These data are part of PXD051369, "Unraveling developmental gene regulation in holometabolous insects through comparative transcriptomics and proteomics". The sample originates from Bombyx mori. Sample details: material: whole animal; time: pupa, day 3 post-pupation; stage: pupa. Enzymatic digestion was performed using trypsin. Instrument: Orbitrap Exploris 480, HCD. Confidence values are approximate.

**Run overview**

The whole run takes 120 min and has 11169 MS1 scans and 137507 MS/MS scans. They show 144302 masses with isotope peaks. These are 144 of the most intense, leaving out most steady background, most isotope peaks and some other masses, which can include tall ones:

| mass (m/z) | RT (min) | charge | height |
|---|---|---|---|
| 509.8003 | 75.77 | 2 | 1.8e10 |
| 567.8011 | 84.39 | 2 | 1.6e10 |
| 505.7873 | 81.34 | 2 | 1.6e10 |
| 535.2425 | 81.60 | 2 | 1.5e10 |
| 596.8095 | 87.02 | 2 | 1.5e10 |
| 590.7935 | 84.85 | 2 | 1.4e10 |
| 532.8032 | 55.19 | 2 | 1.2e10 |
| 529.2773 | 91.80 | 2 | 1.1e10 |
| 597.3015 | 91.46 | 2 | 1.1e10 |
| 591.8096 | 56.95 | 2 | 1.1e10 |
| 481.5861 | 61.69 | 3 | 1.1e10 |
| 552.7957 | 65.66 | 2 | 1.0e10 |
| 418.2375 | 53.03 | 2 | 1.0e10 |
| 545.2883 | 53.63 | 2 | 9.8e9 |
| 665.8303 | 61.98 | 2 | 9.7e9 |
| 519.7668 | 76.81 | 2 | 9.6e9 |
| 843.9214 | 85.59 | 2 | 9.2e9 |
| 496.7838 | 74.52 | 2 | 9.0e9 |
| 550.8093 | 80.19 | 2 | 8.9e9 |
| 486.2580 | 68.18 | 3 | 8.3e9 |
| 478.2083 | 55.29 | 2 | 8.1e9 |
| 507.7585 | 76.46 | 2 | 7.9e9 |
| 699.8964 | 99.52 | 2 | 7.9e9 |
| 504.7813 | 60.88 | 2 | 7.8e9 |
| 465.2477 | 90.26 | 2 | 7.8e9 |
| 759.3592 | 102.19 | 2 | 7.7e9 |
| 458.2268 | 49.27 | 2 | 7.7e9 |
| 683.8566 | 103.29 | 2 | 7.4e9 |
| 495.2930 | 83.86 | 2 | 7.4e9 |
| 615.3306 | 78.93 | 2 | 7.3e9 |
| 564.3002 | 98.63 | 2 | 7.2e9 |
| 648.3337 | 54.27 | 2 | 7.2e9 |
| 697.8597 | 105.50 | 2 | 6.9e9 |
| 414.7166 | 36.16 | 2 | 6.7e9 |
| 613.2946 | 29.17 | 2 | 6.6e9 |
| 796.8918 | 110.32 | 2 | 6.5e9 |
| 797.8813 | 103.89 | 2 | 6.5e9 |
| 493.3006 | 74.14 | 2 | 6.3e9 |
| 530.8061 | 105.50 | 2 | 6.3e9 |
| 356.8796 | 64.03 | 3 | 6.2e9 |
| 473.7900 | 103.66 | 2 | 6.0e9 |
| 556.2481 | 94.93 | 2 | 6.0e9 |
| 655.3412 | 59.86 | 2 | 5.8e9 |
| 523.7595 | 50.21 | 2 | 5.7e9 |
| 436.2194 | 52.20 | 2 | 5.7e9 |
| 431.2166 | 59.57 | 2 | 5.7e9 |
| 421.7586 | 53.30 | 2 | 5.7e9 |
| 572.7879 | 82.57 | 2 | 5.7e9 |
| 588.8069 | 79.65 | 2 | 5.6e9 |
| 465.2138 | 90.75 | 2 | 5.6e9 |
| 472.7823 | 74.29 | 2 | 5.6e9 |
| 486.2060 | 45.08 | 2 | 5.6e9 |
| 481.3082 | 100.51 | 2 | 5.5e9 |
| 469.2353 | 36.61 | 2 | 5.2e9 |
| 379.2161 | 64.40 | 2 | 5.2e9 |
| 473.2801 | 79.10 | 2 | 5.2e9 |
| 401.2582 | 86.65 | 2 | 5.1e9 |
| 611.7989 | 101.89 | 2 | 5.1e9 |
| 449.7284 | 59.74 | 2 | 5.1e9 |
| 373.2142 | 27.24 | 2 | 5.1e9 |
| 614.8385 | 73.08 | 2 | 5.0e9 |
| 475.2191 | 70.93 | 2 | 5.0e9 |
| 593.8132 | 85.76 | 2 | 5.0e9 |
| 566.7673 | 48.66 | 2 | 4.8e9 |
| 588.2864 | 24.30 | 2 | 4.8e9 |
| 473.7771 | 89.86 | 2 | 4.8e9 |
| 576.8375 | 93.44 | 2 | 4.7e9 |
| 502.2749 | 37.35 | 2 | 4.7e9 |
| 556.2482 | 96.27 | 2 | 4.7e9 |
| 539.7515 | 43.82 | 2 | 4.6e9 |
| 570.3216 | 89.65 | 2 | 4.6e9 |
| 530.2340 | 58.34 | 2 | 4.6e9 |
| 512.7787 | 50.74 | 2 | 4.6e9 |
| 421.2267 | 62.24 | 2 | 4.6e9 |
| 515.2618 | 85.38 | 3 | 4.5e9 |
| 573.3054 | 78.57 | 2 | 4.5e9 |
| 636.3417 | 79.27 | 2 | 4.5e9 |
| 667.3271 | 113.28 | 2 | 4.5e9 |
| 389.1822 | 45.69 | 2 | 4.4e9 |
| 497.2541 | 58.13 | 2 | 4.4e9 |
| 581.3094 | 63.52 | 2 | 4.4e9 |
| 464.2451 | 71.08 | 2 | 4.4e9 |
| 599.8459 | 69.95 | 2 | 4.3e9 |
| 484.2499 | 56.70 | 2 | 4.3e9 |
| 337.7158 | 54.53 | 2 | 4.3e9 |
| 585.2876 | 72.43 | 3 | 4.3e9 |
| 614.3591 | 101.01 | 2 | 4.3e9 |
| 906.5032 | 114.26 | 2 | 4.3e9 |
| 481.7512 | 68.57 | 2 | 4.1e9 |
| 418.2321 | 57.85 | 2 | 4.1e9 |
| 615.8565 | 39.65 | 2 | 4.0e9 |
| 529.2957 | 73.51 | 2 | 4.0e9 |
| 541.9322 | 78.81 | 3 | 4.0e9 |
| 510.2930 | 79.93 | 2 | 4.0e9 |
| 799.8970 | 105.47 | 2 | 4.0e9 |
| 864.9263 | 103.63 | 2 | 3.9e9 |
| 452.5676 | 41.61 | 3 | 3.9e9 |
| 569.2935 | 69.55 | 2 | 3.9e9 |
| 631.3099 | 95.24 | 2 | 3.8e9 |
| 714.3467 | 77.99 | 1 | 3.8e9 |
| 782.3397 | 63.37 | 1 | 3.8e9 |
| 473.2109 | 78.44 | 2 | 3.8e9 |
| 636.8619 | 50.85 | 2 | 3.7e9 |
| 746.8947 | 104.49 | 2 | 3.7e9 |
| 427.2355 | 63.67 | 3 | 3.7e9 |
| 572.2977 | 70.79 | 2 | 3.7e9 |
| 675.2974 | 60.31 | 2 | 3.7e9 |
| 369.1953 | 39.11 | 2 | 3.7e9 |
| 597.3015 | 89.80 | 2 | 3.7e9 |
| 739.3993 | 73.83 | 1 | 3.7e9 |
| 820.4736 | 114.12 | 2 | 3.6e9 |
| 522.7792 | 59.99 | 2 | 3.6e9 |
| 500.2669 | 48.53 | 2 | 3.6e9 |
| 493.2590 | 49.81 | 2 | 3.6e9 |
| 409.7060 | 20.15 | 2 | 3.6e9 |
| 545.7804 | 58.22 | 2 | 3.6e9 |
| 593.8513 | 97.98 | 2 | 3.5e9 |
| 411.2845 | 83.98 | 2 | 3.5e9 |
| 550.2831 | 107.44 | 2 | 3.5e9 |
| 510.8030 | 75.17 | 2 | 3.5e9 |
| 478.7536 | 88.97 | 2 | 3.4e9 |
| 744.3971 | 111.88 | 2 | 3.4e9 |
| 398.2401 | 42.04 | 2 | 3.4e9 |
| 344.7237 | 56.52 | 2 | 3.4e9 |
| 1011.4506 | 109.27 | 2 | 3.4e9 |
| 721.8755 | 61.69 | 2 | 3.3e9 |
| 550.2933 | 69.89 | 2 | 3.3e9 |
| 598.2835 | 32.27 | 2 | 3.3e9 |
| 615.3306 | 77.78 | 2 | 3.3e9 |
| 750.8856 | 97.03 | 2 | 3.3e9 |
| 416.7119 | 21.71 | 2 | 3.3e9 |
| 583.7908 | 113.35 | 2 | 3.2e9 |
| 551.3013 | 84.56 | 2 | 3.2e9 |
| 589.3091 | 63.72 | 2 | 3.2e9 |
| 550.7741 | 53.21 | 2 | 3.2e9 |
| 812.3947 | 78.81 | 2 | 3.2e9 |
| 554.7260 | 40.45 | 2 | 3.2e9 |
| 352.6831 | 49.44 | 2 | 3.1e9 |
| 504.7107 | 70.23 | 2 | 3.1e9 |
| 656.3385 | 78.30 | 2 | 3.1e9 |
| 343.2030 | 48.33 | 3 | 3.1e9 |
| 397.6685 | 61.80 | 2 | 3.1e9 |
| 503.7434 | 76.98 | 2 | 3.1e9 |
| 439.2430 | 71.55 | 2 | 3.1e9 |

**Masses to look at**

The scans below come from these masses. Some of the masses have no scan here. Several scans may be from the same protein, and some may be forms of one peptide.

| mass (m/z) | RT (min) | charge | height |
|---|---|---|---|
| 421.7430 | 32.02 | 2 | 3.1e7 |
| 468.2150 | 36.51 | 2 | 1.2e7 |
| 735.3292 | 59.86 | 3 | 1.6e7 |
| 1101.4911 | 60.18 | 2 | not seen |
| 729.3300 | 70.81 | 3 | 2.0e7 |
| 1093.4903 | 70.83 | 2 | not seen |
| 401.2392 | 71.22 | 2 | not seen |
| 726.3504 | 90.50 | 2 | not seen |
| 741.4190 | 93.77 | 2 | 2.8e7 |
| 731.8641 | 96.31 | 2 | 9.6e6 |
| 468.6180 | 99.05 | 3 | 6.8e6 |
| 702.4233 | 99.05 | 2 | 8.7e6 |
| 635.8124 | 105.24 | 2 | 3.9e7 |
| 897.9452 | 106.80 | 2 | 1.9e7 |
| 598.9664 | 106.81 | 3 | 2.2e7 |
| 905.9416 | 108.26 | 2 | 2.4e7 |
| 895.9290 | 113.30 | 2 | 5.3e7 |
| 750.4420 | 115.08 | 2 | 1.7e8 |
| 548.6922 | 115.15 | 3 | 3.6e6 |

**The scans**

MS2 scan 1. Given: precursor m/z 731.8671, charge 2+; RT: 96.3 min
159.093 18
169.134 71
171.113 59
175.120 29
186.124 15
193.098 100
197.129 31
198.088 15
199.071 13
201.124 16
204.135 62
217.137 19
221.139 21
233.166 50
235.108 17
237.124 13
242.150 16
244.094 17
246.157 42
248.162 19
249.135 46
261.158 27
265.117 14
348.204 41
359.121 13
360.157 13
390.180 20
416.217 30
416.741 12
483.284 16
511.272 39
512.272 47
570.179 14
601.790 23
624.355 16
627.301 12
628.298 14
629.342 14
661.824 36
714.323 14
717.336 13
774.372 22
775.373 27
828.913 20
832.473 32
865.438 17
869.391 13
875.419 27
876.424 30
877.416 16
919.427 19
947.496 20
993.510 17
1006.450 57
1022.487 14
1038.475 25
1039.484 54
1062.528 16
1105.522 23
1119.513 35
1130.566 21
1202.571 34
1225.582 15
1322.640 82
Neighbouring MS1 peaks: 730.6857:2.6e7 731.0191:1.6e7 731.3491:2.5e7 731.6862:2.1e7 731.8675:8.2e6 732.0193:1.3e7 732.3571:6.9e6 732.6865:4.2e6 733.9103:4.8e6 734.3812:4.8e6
Ranked matches:
1) LFPVSWEDVENK: very likely
Source protein: Uncharacterized protein (A0A8R2C6M1)
Fragment ions: 159.093 -> immonium W; 233.166 -> a2+; 261.158 -> b2+; 601.790 -> y10++; 919.427 -> y7+; 1006.450 -> y8+; 1105.522 -> y9+; 1202.571 -> b10+

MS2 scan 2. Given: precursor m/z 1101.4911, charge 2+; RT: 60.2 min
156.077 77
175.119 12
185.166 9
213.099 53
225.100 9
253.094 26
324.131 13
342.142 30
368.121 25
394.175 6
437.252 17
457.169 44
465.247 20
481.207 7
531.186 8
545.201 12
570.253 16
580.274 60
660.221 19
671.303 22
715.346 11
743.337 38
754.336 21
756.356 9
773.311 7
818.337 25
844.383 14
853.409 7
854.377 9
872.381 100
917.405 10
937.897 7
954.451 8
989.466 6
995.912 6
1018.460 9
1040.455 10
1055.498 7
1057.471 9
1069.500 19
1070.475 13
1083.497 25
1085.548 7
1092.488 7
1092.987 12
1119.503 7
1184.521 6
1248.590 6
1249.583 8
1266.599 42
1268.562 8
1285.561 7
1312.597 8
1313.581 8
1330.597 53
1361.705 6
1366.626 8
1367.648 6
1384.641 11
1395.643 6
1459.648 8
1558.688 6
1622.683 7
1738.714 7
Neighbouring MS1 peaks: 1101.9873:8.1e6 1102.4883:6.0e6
Ranked matches:
1) VIDHDYEPNTTVM[+15.9949]TIDEGH: near certain
Source protein: Cytosolic beta-glucosidase (A0A8R2R4L7)
Fragment ions: 156.077 -> y1+; 185.166 -> a2+; 213.099 -> y2+; 225.100 -> int(DH-CO); 253.094 -> int(DH); 324.131 -> y3-H2O+; 342.142 -> y3+; 368.121 -> int(DHD); 437.252 -> a4+; 457.169 -> y4+; 465.247 -> b4+; 481.207 -> int(IDHD); 531.186 -> int(DHDY); 545.201 -> int(HDYE); 570.253 -> y5+; 580.274 -> b5+; 671.303 -> y6+; 715.346 -> a6+; 743.337 -> b6+; 754.336 -> y7-CH4SO+; 818.337 -> y7+; 844.383 -> a7+; 853.409 -> y8-CH4SO+; 854.377 -> b7-H2O+; 872.381 -> b7+; 917.405 -> y8+; 937.897 -> y16++; 954.451 -> y9-CH4SO+; 1018.460 -> y9+; 1055.498 -> y10-CH4SO+; 1092.488 -> precursor-H2O++; 1092.987 -> precursor-H2O++ iso1; 1119.503 -> y10+; 1184.521 -> b10+; 1266.599 -> y12-CH4SO+; 1285.561 -> b11+; 1312.597 -> y12-H2O+; 1313.581 -> y12-NH3+; 1330.597 -> y12+; 1366.626 -> b12-H2O+; 1384.641 -> b12+; 1395.643 -> y13-CH4SO+; 1459.648 -> y13+

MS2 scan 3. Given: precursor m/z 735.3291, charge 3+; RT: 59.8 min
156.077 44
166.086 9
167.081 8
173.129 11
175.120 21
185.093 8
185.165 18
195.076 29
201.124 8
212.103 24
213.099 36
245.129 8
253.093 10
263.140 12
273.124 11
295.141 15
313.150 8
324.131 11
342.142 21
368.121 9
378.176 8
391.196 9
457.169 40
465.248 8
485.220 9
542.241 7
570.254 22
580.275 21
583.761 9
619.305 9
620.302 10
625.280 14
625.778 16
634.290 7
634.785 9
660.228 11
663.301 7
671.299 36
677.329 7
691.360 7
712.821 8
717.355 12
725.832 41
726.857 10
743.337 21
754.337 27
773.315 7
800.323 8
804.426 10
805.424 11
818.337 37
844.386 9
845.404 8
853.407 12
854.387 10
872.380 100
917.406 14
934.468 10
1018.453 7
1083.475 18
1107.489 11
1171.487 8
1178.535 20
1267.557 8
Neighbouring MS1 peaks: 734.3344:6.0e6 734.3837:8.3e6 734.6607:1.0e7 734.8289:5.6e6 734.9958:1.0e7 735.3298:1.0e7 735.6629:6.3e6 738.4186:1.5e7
Ranked matches:
1) VIDHDYEPNTTVM[+15.9949]TIDEGH isolated at M+2: near certain
Source protein: Cytosolic beta-glucosidase (A0A8R2R4L7)
Fragment ions: 156.077 -> y1+; 173.129 -> int(TV-CO); 185.165 -> a2+; 201.124 -> int(TV); 212.103 -> int(PN); 213.099 -> y2+; 253.093 -> int(DH); 295.141 -> int(PNT-H2O); 313.150 -> int(PNT); 324.131 -> y3-H2O+; 342.142 -> y3+; 368.121 -> int(DHD); 457.169 -> y4+; 465.248 -> b4+; 485.220 -> b8++; 542.241 -> b9++; 570.254 -> y5+; 580.275 -> b5+; 583.761 -> b10-H2O++; 634.290 -> b11-H2O++; 634.785 -> b11-H2O++ iso1; 671.299 -> y6+; 743.337 -> b6+; 754.337 -> y7-CH4SO+; 800.323 -> y7-H2O+; 818.337 -> y7+; 844.386 -> a7+; 853.407 -> y8-CH4SO+; 872.380 -> b7+; 917.406 -> y8+; 1018.453 -> y9+; 1083.475 -> b9+; 1267.557 -> b11-H2O+

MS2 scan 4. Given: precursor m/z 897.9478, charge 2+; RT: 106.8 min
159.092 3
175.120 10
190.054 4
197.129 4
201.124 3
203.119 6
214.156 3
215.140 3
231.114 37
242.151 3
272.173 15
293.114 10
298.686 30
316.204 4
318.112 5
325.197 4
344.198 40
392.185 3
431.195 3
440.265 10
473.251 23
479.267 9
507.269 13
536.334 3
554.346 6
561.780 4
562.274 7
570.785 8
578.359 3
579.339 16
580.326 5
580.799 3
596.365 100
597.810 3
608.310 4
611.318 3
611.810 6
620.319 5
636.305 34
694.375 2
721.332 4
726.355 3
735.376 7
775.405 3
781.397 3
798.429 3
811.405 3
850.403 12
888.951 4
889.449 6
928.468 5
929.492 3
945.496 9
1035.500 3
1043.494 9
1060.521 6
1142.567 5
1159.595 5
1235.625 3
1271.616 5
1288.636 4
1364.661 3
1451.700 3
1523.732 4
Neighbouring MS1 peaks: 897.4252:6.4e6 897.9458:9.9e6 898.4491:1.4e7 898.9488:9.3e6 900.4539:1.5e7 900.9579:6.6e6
Ranked matches:
1) [+26.0157]-FGLYEVDFSDPARPR: very likely
Source protein: Cytosolic beta-glucosidase (A0A8R2R4L7)
Fragment ions: 175.120 -> y1+; 203.119 -> a2+; 231.114 -> b2+; 272.173 -> y2+; 293.114 -> int(YE); 316.204 -> a3+; 344.198 -> b3+; 392.185 -> int(YEV); 473.251 -> y8++; 479.267 -> a4+; 507.269 -> b4+; 579.339 -> y5-NH3+; 596.365 -> y5+; 608.310 -> a5+; 636.305 -> b5+; 694.375 -> y6-NH3+; 726.355 -> y12++; 735.376 -> b6+; 781.397 -> y7-NH3+; 798.429 -> y7+; 811.405 -> y14++; 850.403 -> b7+; 888.951 -> precursor-H2O++; 889.449 -> precursor-H2O++ iso1; 928.468 -> y8-NH3+; 945.496 -> y8+; 1043.494 -> y9-NH3+; 1060.521 -> y9+; 1142.567 -> y10-NH3+; 1159.595 -> y10+; 1271.616 -> y11-NH3+; 1288.636 -> y11+; 1451.700 -> y12+; 1523.732 -> b13+

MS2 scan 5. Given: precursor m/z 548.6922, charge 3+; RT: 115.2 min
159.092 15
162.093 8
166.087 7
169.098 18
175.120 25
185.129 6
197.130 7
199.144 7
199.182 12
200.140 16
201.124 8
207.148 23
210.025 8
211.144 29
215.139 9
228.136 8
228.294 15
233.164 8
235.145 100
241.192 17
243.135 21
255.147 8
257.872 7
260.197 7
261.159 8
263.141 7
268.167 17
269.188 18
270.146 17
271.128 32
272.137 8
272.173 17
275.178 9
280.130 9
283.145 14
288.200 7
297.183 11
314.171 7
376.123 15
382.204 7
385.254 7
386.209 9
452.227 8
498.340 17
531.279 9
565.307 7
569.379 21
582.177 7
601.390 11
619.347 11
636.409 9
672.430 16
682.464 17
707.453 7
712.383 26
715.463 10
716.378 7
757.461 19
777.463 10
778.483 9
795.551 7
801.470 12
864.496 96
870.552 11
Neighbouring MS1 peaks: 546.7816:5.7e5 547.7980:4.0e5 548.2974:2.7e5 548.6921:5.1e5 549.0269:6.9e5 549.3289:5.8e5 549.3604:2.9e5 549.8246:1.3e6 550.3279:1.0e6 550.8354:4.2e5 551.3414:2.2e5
Ranked matches:
1) AAAPAVLLAALLALLPR: very likely
Source protein: Major facilitator superfamily (MFS) profile domain-containing protein (A0A8R2M3M0)
Fragment ions: 175.120 -> y1+; 255.147 -> y2-NH3+; 272.173 -> y2+; 382.204 -> b5+; 385.254 -> y3+; 498.340 -> y4+; 569.379 -> y5+; 682.464 -> y6+; 707.453 -> b8+; 778.483 -> b9+; 795.551 -> y7+

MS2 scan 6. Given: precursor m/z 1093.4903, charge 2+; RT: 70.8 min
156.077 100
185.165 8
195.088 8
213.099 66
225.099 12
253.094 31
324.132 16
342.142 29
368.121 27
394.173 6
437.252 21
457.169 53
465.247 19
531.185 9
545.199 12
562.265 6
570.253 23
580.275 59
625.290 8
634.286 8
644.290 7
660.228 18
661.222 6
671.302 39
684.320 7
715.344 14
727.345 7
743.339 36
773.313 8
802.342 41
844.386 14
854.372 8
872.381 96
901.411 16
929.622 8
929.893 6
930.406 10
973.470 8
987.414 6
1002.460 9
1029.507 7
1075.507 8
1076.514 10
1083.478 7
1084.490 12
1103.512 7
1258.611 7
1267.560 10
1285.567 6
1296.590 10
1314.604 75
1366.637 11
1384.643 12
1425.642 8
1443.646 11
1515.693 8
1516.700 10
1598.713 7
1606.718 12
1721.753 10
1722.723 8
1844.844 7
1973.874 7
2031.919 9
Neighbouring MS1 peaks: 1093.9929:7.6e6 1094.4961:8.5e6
Relative to scan 2, the neutral mass is about 16.00 Da lighter. Shared peaks include that scan's b11+, b12+, y1+, y2+, y3+, y4+, y5+ and y6+. Moved by the same mass: scan 2's y7+ to 802.342, y8+ to 901.411, y9+ to 1002.460, y10+ to 1103.512, y12+ to 1314.604.
Ranked matches:
1) VIDHDYEPNTTVMTIDEGH: near certain
Source protein: Cytosolic beta-glucosidase (A0A8R2R4L7)
Fragment ions: 156.077 -> y1+; 185.165 -> a2+; 195.088 -> y2-H2O+; 213.099 -> y2+; 225.099 -> int(DH-CO); 253.094 -> int(DH); 324.132 -> y3-H2O+; 342.142 -> y3+; 368.121 -> int(DHD); 437.252 -> a4+; 457.169 -> y4+; 465.247 -> b4+; 531.185 -> int(DHDY); 545.199 -> int(HDYE); 562.265 -> b5-H2O+; 570.253 -> y5+; 580.275 -> b5+; 634.286 -> b11-H2O++; 671.302 -> y6+; 715.344 -> a6+; 743.339 -> b6+; 802.342 -> y7+; 844.386 -> a7+; 854.372 -> b7-H2O+; 872.381 -> b7+; 901.411 -> y8+; 987.414 -> y17++; 1002.460 -> y9+; 1083.478 -> b9+; 1084.490 -> precursor-H2O++; 1103.512 -> y10+; 1267.560 -> b11-H2O+; 1285.567 -> b11+; 1296.590 -> y12-H2O+; 1314.604 -> y12+; 1366.637 -> b12-H2O+; 1384.643 -> b12+; 1425.642 -> y13-H2O+; 1443.646 -> y13+; 1515.693 -> b13+; 1516.700 -> b13+ iso1; 1598.713 -> b14-H2O+; 1606.718 -> y14+; 1721.753 -> y15+; 1844.844 -> b16+; 1973.874 -> b17+

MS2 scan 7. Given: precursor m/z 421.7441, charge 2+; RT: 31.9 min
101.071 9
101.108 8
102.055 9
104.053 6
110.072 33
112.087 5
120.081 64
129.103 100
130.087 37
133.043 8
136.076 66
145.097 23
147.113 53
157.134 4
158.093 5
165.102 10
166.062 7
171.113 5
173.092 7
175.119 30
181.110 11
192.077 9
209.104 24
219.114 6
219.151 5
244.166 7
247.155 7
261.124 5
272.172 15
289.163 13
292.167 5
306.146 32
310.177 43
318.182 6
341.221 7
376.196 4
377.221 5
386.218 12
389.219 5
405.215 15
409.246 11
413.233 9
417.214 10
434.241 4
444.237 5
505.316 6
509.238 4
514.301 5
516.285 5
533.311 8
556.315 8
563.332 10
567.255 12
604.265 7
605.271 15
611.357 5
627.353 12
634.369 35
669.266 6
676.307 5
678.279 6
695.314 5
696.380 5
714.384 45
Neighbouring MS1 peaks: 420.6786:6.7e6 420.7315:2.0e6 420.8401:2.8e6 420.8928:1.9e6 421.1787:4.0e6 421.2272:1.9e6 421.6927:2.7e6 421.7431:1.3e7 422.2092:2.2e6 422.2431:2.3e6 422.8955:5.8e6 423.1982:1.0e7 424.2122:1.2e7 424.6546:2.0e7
Ranked matches:
1) KSAFVYK: near certain
Source protein: Cytosolic beta-glucosidase (A0A8R2R4L7)
Fragment ions: 101.108 -> a1+; 120.081 -> immonium F; 129.103 -> y1-H2O+; 130.087 -> y1-NH3+; 136.076 -> immonium Y; 147.113 -> y1+; 292.167 -> y2-H2O+; 306.146 -> int(SAF); 310.177 -> y2+; 318.182 -> int(AFV); 405.215 -> int(SAFV); 409.246 -> y3+; 413.233 -> precursor-NH3++; 417.214 -> b4-NH3+; 434.241 -> b4+; 505.316 -> a5+; 516.285 -> b5-NH3+; 533.311 -> b5+; 556.315 -> y4+; 627.353 -> y5+; 696.380 -> b6+; 714.384 -> y6+

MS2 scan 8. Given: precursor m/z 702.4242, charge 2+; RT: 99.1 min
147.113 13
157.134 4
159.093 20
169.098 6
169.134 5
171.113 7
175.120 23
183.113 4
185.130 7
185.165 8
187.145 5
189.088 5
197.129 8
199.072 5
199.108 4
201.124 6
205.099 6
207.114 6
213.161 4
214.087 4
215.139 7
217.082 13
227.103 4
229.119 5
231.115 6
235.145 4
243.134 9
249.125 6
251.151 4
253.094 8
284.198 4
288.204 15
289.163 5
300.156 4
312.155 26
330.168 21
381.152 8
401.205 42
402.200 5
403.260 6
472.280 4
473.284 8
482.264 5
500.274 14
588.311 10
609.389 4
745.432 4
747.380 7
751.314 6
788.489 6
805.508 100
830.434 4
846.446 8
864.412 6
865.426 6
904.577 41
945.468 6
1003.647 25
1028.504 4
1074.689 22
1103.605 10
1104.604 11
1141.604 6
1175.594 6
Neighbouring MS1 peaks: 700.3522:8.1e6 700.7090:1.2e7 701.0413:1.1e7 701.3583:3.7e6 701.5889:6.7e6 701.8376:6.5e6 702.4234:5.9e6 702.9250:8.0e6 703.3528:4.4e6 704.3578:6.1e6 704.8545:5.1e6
Ranked matches:
1) DTIAVVPVLALHR: near certain
Source protein: unspecific monooxygenase (CYP337A1, A3RIC1)
Fragment ions: 157.134 -> int(IA-CO); 169.134 -> int(VP-CO); 171.113 -> int(AV); 175.120 -> y1+; 185.130 -> int(IA); 185.165 -> int(VL-CO); 187.145 -> int(TI-CO); 189.088 -> a2+; 197.129 -> int(VP); 199.072 -> b2-H2O+; 213.161 -> int(VL); 215.139 -> int(TI); 217.082 -> b2+; 251.151 -> int(LH); 284.198 -> int(IAV); 312.155 -> b3-H2O+; 330.168 -> b3+; 401.205 -> b4+; 403.260 -> y7++; 472.280 -> a5+; 482.264 -> b5-H2O+; 500.274 -> b5+; 609.389 -> y5+; 788.489 -> y7-NH3+; 805.508 -> y7+; 904.577 -> y8+; 1003.647 -> y9+; 1074.689 -> y10+

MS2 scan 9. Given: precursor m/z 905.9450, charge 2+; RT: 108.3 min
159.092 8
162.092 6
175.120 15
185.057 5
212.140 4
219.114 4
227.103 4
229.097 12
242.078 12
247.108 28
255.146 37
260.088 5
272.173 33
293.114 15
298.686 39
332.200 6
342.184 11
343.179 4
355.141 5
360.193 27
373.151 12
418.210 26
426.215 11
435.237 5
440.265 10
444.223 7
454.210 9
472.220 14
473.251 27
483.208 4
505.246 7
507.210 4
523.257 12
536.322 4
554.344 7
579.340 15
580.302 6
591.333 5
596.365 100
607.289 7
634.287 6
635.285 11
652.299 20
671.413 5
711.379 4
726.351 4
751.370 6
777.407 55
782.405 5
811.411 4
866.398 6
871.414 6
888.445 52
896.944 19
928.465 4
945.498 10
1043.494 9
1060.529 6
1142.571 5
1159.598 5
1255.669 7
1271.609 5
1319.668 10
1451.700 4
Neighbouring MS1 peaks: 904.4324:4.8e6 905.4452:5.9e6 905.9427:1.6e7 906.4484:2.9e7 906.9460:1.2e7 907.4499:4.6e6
Compared with scan 4, this peptide measures about 15.99 Da heavier. Recurring here: scan 4's y5+, y8+, y8++, y9+, y10+, y12+, y12++ and y14++. Moved by the same mass: scan 4's b2+ to 247.108, b3+ to 360.193, b4+ to 523.257, b5+ to 652.299, b6+ to 751.370.
Ranked matches:
1) [+42.0106]-FGLYEVDFSDPARPR: likely
Source protein: Cytosolic beta-glucosidase (A0A8R2R4L7), if the peptide is right
Fragment ions: 162.092 -> a1+; 175.120 -> y1+; 219.114 -> a2+; 229.097 -> b2-H2O+; 247.108 -> b2+; 255.146 -> y2-NH3+; 272.173 -> y2+; 293.114 -> int(YE); 332.200 -> a3+; 342.184 -> b3-H2O+; 360.193 -> b3+; 473.251 -> y8++; 505.246 -> b4-H2O+; 507.210 -> int(YEVD); 523.257 -> b4+; 579.340 -> y5-NH3+; 580.302 -> y10++; 596.365 -> y5+; 634.287 -> b5-H2O+; 652.299 -> b5+; 726.351 -> y12++; 751.370 -> b6+; 811.411 -> y14++; 866.398 -> b7+; 896.944 -> precursor-H2O++; 928.465 -> y8-NH3+; 945.498 -> y8+; 1043.494 -> y9-NH3+; 1060.529 -> y9+; 1142.571 -> y10-NH3+; 1159.598 -> y10+; 1271.609 -> y11-NH3+; 1451.700 -> y12+

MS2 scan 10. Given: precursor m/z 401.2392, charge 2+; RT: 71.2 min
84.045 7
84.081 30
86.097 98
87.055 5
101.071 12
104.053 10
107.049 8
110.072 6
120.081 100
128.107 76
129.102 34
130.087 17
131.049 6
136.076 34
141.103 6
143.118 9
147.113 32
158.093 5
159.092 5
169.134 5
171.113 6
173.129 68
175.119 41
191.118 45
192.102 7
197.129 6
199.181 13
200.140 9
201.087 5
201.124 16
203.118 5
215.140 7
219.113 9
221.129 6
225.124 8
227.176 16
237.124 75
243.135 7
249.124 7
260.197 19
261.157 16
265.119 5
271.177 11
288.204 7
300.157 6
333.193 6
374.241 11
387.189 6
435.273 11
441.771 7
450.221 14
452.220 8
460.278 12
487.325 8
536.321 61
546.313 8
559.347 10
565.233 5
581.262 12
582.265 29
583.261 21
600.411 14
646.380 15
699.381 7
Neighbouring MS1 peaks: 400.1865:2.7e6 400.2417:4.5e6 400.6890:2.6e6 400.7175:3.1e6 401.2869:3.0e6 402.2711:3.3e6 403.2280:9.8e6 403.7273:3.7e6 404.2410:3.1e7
Ranked matches:
1) LEDLALK: toss-up
2) LLDEAIK: long shot
Fragment ions for the first candidate: 84.045 -> immonium E-H2O; 84.081 -> immonium K-NH3; 86.097 -> immonium L/I; 129.102 -> y1-H2O+; 130.087 -> y1-NH3+; 147.113 -> y1+; 215.140 -> a2+; 225.124 -> b2-H2O+; 243.135 -> b2+; 260.197 -> y2+; 559.347 -> y5+

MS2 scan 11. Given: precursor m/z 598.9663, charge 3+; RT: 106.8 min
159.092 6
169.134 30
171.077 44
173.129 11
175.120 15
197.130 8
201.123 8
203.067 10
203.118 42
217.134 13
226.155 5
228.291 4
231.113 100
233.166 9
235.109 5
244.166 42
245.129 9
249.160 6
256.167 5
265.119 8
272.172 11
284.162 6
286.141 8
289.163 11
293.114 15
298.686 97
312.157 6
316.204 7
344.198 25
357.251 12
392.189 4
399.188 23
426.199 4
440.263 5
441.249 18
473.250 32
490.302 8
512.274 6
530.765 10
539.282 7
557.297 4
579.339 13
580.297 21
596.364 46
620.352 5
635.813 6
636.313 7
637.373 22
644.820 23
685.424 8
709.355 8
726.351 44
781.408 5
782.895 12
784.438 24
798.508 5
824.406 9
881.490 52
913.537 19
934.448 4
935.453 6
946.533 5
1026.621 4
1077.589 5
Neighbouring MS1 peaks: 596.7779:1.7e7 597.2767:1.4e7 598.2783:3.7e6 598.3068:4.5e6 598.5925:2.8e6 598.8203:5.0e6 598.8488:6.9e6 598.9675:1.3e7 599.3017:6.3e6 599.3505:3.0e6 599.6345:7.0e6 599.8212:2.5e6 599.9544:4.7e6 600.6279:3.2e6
Same neutral mass as scan 4, in a different charge state and at about the same time. Shared peaks include scan 4's b2+, b3+, y1+, y2+, y5+, y8++ and y12++.
Ranked matches:
1) [+26.0157]-FGLYEVDFSDPARPR: likely
Source protein: Cytosolic beta-glucosidase (A0A8R2R4L7), if the peptide is right
Fragment ions: 175.120 -> y1+; 203.067 -> int(SD); 203.118 -> a2+; 231.113 -> b2+; 235.109 -> int(FS); 265.119 -> int(YE-CO); 272.172 -> y2+; 293.114 -> int(YE); 298.686 -> y5++; 316.204 -> a3+; 344.198 -> b3+; 473.250 -> y8++; 530.765 -> y9++; 579.339 -> y5-NH3+; 580.297 -> y10++; 596.364 -> y5+; 635.813 -> y11-H2O++; 636.313 -> y11-H2O++ iso1; 644.820 -> y11++; 726.351 -> y12++; 782.895 -> y13++

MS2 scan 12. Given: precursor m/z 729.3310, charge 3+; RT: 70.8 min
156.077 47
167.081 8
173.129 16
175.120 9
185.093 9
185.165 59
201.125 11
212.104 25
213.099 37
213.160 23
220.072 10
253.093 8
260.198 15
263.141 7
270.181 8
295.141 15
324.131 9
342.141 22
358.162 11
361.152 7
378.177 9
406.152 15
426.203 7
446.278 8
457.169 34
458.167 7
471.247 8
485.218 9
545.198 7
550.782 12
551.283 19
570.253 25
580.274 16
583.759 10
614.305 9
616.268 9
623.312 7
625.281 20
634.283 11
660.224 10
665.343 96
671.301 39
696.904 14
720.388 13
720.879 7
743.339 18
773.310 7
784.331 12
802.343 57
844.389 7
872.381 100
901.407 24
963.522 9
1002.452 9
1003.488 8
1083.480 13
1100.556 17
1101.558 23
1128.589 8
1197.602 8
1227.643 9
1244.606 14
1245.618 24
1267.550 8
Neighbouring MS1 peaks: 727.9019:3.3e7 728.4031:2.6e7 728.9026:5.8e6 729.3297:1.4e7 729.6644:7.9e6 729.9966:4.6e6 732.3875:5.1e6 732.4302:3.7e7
The same neutral mass as scan 6, at another charge and at about the same time. Recurring here: scan 6's y2+, y3+, y4+, y5+, y6+, y7+, y8+ and y9+.
Ranked matches:
1) VIDHDYEPNTTVMTIDEGH: near certain
Source protein: Cytosolic beta-glucosidase (A0A8R2R4L7)
Fragment ions: 156.077 -> y1+; 173.129 -> int(TV-CO); 185.165 -> a2+; 201.125 -> int(TV); 212.104 -> int(PN); 213.099 -> y2+; 213.160 -> b2+; 253.093 -> int(DH); 324.131 -> y3-H2O+; 342.141 -> y3+; 358.162 -> int(IDE); 457.169 -> y4+; 485.218 -> b8++; 545.198 -> int(HDYE); 570.253 -> y5+; 580.274 -> b5+; 583.759 -> b10-H2O++; 634.283 -> b11-H2O++; 671.301 -> y6+; 743.339 -> b6+; 784.331 -> y7-H2O+; 802.343 -> y7+; 844.389 -> a7+; 872.381 -> b7+; 901.407 -> y8+; 1002.452 -> y9+; 1083.480 -> b9+

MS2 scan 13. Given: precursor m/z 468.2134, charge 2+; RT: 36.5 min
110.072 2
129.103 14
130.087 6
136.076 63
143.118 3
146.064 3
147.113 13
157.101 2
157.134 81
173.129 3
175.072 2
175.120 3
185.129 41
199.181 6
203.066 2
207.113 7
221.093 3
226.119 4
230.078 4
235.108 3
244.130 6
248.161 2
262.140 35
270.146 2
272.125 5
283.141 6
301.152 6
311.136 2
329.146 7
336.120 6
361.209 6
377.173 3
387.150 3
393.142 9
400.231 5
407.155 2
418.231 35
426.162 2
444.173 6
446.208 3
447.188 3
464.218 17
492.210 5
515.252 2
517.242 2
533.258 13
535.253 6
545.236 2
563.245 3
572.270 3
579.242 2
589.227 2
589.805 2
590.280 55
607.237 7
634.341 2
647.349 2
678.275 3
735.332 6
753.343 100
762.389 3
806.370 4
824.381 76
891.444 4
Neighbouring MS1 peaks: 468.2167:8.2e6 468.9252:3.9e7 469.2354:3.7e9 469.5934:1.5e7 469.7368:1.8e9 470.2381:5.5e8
Ranked matches: unknown

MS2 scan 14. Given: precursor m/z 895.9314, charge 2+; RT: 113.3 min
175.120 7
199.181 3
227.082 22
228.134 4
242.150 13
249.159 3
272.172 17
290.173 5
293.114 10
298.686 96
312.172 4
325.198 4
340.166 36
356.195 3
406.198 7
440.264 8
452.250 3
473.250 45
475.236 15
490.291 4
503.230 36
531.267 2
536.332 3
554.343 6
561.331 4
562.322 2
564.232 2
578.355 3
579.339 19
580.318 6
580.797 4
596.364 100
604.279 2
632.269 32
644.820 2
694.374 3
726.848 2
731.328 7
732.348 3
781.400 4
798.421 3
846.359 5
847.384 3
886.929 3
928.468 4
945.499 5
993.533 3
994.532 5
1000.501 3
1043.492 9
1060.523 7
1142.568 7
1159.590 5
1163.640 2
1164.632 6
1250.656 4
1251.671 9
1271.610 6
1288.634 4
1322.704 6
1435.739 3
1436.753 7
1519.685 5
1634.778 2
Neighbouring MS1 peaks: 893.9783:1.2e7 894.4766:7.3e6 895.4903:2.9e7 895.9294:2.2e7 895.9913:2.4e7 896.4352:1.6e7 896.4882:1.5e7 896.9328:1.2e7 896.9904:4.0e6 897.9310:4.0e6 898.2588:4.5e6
Ranked matches: not identified

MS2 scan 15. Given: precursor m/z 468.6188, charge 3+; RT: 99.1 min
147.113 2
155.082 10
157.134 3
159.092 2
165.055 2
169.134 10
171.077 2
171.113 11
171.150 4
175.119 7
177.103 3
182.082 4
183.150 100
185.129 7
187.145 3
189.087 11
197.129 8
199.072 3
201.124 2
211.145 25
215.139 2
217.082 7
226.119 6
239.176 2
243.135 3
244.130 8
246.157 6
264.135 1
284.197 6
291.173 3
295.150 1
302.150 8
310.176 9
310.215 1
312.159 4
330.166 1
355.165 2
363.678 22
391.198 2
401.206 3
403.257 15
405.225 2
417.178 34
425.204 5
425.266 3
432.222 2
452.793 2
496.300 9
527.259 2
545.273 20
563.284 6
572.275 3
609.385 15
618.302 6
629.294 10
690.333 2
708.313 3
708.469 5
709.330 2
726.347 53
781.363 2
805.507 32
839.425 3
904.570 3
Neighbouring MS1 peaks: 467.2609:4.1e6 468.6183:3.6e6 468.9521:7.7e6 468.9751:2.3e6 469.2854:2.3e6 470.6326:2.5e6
The same neutral mass as scan 8, at another charge and at about the same time. Shared peaks include that scan's b2+, b3+, b4+, y1+, y5+, y7+, y7++ and y8+.
Ranked matches:
1) DTIAVVPVLALHR: near certain
Source protein: unspecific monooxygenase (CYP337A1, A3RIC1)
Fragment ions: 175.119 -> y1+; 189.087 -> a2+; 199.072 -> b2-H2O+; 217.082 -> b2+; 284.197 -> int(IAV); 295.150 -> y2-NH3+; 310.215 -> int(PVL); 312.159 -> b3-H2O+; 330.166 -> b3+; 401.206 -> b4+; 403.257 -> y7++; 425.266 -> y3+; 452.793 -> y8++; 496.300 -> y4+; 609.385 -> y5+; 805.507 -> y7+; 904.570 -> y8+

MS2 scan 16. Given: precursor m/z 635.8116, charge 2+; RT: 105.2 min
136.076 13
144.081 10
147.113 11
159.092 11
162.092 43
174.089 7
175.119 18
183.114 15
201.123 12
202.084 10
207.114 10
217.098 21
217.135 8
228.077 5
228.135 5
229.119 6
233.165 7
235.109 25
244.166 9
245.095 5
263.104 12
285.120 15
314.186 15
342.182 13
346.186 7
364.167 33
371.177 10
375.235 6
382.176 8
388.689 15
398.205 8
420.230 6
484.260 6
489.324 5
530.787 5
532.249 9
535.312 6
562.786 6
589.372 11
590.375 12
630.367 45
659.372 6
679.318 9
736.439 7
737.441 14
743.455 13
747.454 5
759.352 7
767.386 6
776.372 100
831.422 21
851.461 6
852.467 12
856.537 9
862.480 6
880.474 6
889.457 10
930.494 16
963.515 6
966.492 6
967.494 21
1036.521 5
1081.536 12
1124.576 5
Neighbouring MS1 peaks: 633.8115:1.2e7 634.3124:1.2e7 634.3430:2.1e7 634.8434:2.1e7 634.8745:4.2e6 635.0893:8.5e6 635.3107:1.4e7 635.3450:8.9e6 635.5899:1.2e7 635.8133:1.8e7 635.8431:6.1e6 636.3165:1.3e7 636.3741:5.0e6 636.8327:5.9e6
Ranked matches:
1) FSFLPFGEGNR: very likely
Source protein: unspecific monooxygenase (CYP337A1, A3RIC1)
Fragment ions: 175.119 -> y1+; 207.114 -> a2+; 217.098 -> b2-H2O+; 235.109 -> b2+; 346.186 -> y3+; 364.167 -> b3-H2O+; 382.176 -> b3+; 388.689 -> y7++; 532.249 -> y5+; 679.318 -> y6+; 759.352 -> y7-NH3+; 776.372 -> y7+; 889.457 -> y8+; 1036.521 -> y9+

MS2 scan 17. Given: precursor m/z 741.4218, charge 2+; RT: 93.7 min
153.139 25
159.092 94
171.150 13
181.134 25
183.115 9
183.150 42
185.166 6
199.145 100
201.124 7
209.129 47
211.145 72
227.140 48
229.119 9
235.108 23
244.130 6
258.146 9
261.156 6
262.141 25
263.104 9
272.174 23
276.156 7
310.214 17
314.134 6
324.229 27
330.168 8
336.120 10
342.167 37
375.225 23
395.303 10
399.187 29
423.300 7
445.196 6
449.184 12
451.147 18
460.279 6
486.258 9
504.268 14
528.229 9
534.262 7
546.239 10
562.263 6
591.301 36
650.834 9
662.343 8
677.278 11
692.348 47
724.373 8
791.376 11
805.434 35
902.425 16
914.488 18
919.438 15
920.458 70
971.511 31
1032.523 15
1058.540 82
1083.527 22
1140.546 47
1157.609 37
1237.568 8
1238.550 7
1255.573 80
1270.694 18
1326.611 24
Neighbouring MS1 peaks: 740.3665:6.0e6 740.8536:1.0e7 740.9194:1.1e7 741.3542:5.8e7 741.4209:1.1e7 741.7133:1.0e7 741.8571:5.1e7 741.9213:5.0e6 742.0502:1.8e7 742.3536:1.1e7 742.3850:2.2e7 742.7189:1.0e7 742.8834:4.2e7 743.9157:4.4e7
Ranked matches:
1) LPLVSGPNFNVAPR isolated at M+1: very likely
Source protein: Uncharacterized protein (A0A8R2C6M1)
Fragment ions: 183.150 -> a2+; 211.145 -> b2+; 244.130 -> int(VSG); 272.174 -> y2+; 310.214 -> int(PLV); 324.229 -> b3+; 395.303 -> a4+; 423.300 -> b4+; 486.258 -> y9++; 914.488 -> y8+; 971.511 -> y9+; 1058.540 -> y10+; 1157.609 -> y11+; 1270.694 -> y12+

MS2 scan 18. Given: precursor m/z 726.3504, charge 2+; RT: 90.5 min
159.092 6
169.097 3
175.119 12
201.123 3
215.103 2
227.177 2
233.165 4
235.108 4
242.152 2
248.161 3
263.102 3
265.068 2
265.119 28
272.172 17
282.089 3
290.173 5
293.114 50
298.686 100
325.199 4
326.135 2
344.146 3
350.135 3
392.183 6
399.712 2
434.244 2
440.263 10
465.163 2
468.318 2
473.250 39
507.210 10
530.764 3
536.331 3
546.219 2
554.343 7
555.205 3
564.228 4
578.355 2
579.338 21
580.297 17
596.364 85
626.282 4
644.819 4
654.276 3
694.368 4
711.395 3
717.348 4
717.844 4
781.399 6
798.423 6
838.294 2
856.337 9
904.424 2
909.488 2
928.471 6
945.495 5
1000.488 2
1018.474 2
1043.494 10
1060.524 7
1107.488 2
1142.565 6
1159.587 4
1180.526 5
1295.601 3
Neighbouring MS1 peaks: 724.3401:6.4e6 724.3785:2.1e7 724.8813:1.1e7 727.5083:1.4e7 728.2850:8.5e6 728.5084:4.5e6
Against scan 4, this peptide measures about 343.19 Da lighter. Shared peaks include scan 4's y1+, y2+, y5+, y7+, y8+, y8++, y9+ and y10+. Moved by the same mass: scan 4's b5+ to 293.114 (b2+ here), b6+ to 392.183 (b3+ here), b7+ to 507.210 (b4+ here), b13+ to 1180.526 (b10+ here).
Ranked matches:
1) YEVDFSDPARPR: near certain
Source protein: Cytosolic beta-glucosidase (A0A8R2R4L7)
Fragment ions: 169.097 -> int(PA); 175.119 -> y1+; 215.103 -> int(VD); 235.108 -> int(FS); 263.102 -> int(DF); 265.119 -> a2+; 272.172 -> y2+; 293.114 -> b2+; 325.199 -> int(PAR); 326.135 -> int(EVD-H2O); 344.146 -> int(EVD); 350.135 -> int(DFS); 392.183 -> b3+; 399.712 -> y7++; 465.163 -> int(DFSD); 473.250 -> y8++; 507.210 -> b4+; 530.764 -> y9++; 579.338 -> y5-NH3+; 580.297 -> y10++; 596.364 -> y5+; 626.282 -> a5+; 644.819 -> y11++; 654.276 -> b5+; 694.368 -> y6-NH3+; 711.395 -> y6+; 717.348 -> precursor-H2O++; 717.844 -> precursor-NH3++; 781.399 -> y7-NH3+; 798.423 -> y7+; 856.337 -> b7+; 928.471 -> y8-NH3+; 945.495 -> y8+; 1043.494 -> y9-NH3+; 1060.524 -> y9+; 1142.565 -> y10-NH3+; 1159.587 -> y10+; 1180.526 -> b10+

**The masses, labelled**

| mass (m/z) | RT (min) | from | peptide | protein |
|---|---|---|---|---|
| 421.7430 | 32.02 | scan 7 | KSAFVYK | Cytosolic beta-glucosidase (A0A8R2R4L7) |
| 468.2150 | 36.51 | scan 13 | unknown | - |
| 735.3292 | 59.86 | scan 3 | VIDHDYEPNTTVM[+15.9949]TIDEGH isolated at M+2 | Cytosolic beta-glucosidase (A0A8R2R4L7) |
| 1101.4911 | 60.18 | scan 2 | VIDHDYEPNTTVM[+15.9949]TIDEGH | Cytosolic beta-glucosidase (A0A8R2R4L7) |
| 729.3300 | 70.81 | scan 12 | VIDHDYEPNTTVMTIDEGH | Cytosolic beta-glucosidase (A0A8R2R4L7) |
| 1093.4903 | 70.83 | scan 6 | VIDHDYEPNTTVMTIDEGH | Cytosolic beta-glucosidase (A0A8R2R4L7) |
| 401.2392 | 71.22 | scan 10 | LEDLALK (only a guess) | - |
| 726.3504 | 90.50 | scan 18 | YEVDFSDPARPR | Cytosolic beta-glucosidase (A0A8R2R4L7) |
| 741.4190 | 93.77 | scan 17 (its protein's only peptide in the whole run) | LPLVSGPNFNVAPR isolated at M+1 | Uncharacterized protein (A0A8R2C6M1) (rests on one peptide) |
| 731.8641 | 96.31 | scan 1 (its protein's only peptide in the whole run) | LFPVSWEDVENK | Uncharacterized protein (A0A8R2C6M1) (rests on one peptide) |
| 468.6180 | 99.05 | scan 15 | DTIAVVPVLALHR | CYP337A1 |
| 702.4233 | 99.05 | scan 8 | DTIAVVPVLALHR | CYP337A1 |
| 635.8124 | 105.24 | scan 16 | FSFLPFGEGNR | CYP337A1 |
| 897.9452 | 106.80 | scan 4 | [+26.0157]-FGLYEVDFSDPARPR | Cytosolic beta-glucosidase (A0A8R2R4L7) |
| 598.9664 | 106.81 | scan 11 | [+26.0157]-FGLYEVDFSDPARPR (uncertain) | Cytosolic beta-glucosidase (A0A8R2R4L7), if the peptide is right |
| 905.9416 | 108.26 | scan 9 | [+42.0106]-FGLYEVDFSDPARPR (uncertain) | Cytosolic beta-glucosidase (A0A8R2R4L7), if the peptide is right |
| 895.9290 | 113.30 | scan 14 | unknown | - |
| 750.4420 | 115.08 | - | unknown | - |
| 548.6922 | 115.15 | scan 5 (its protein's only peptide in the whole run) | AAAPAVLLAALLALLPR | Major facilitator superfamily (MFS) profile domain-containing protein (A0A8R2M3M0) (rests on one peptide) |

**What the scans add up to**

- Scans 1 and 17: 2 peptides of Uncharacterized protein (A0A8R2C6M1). These scans cover residues 70-81 and 257-270 of its 297 residues.
- Scans 2, 3, 4, 6, 7, 12 and 18: 4 peptides of Cytosolic beta-glucosidase (A0A8R2R4L7). These scans cover residues 458-472, 476-482 and 489-507 of its 507 residues. Scans 9 and 11 may belong here too.
- Scans 8, 15 and 16: 2 peptides of unspecific monooxygenase (CYP337A1, A3RIC1). These scans cover residues 384-396 and 423-433 of its 489 residues.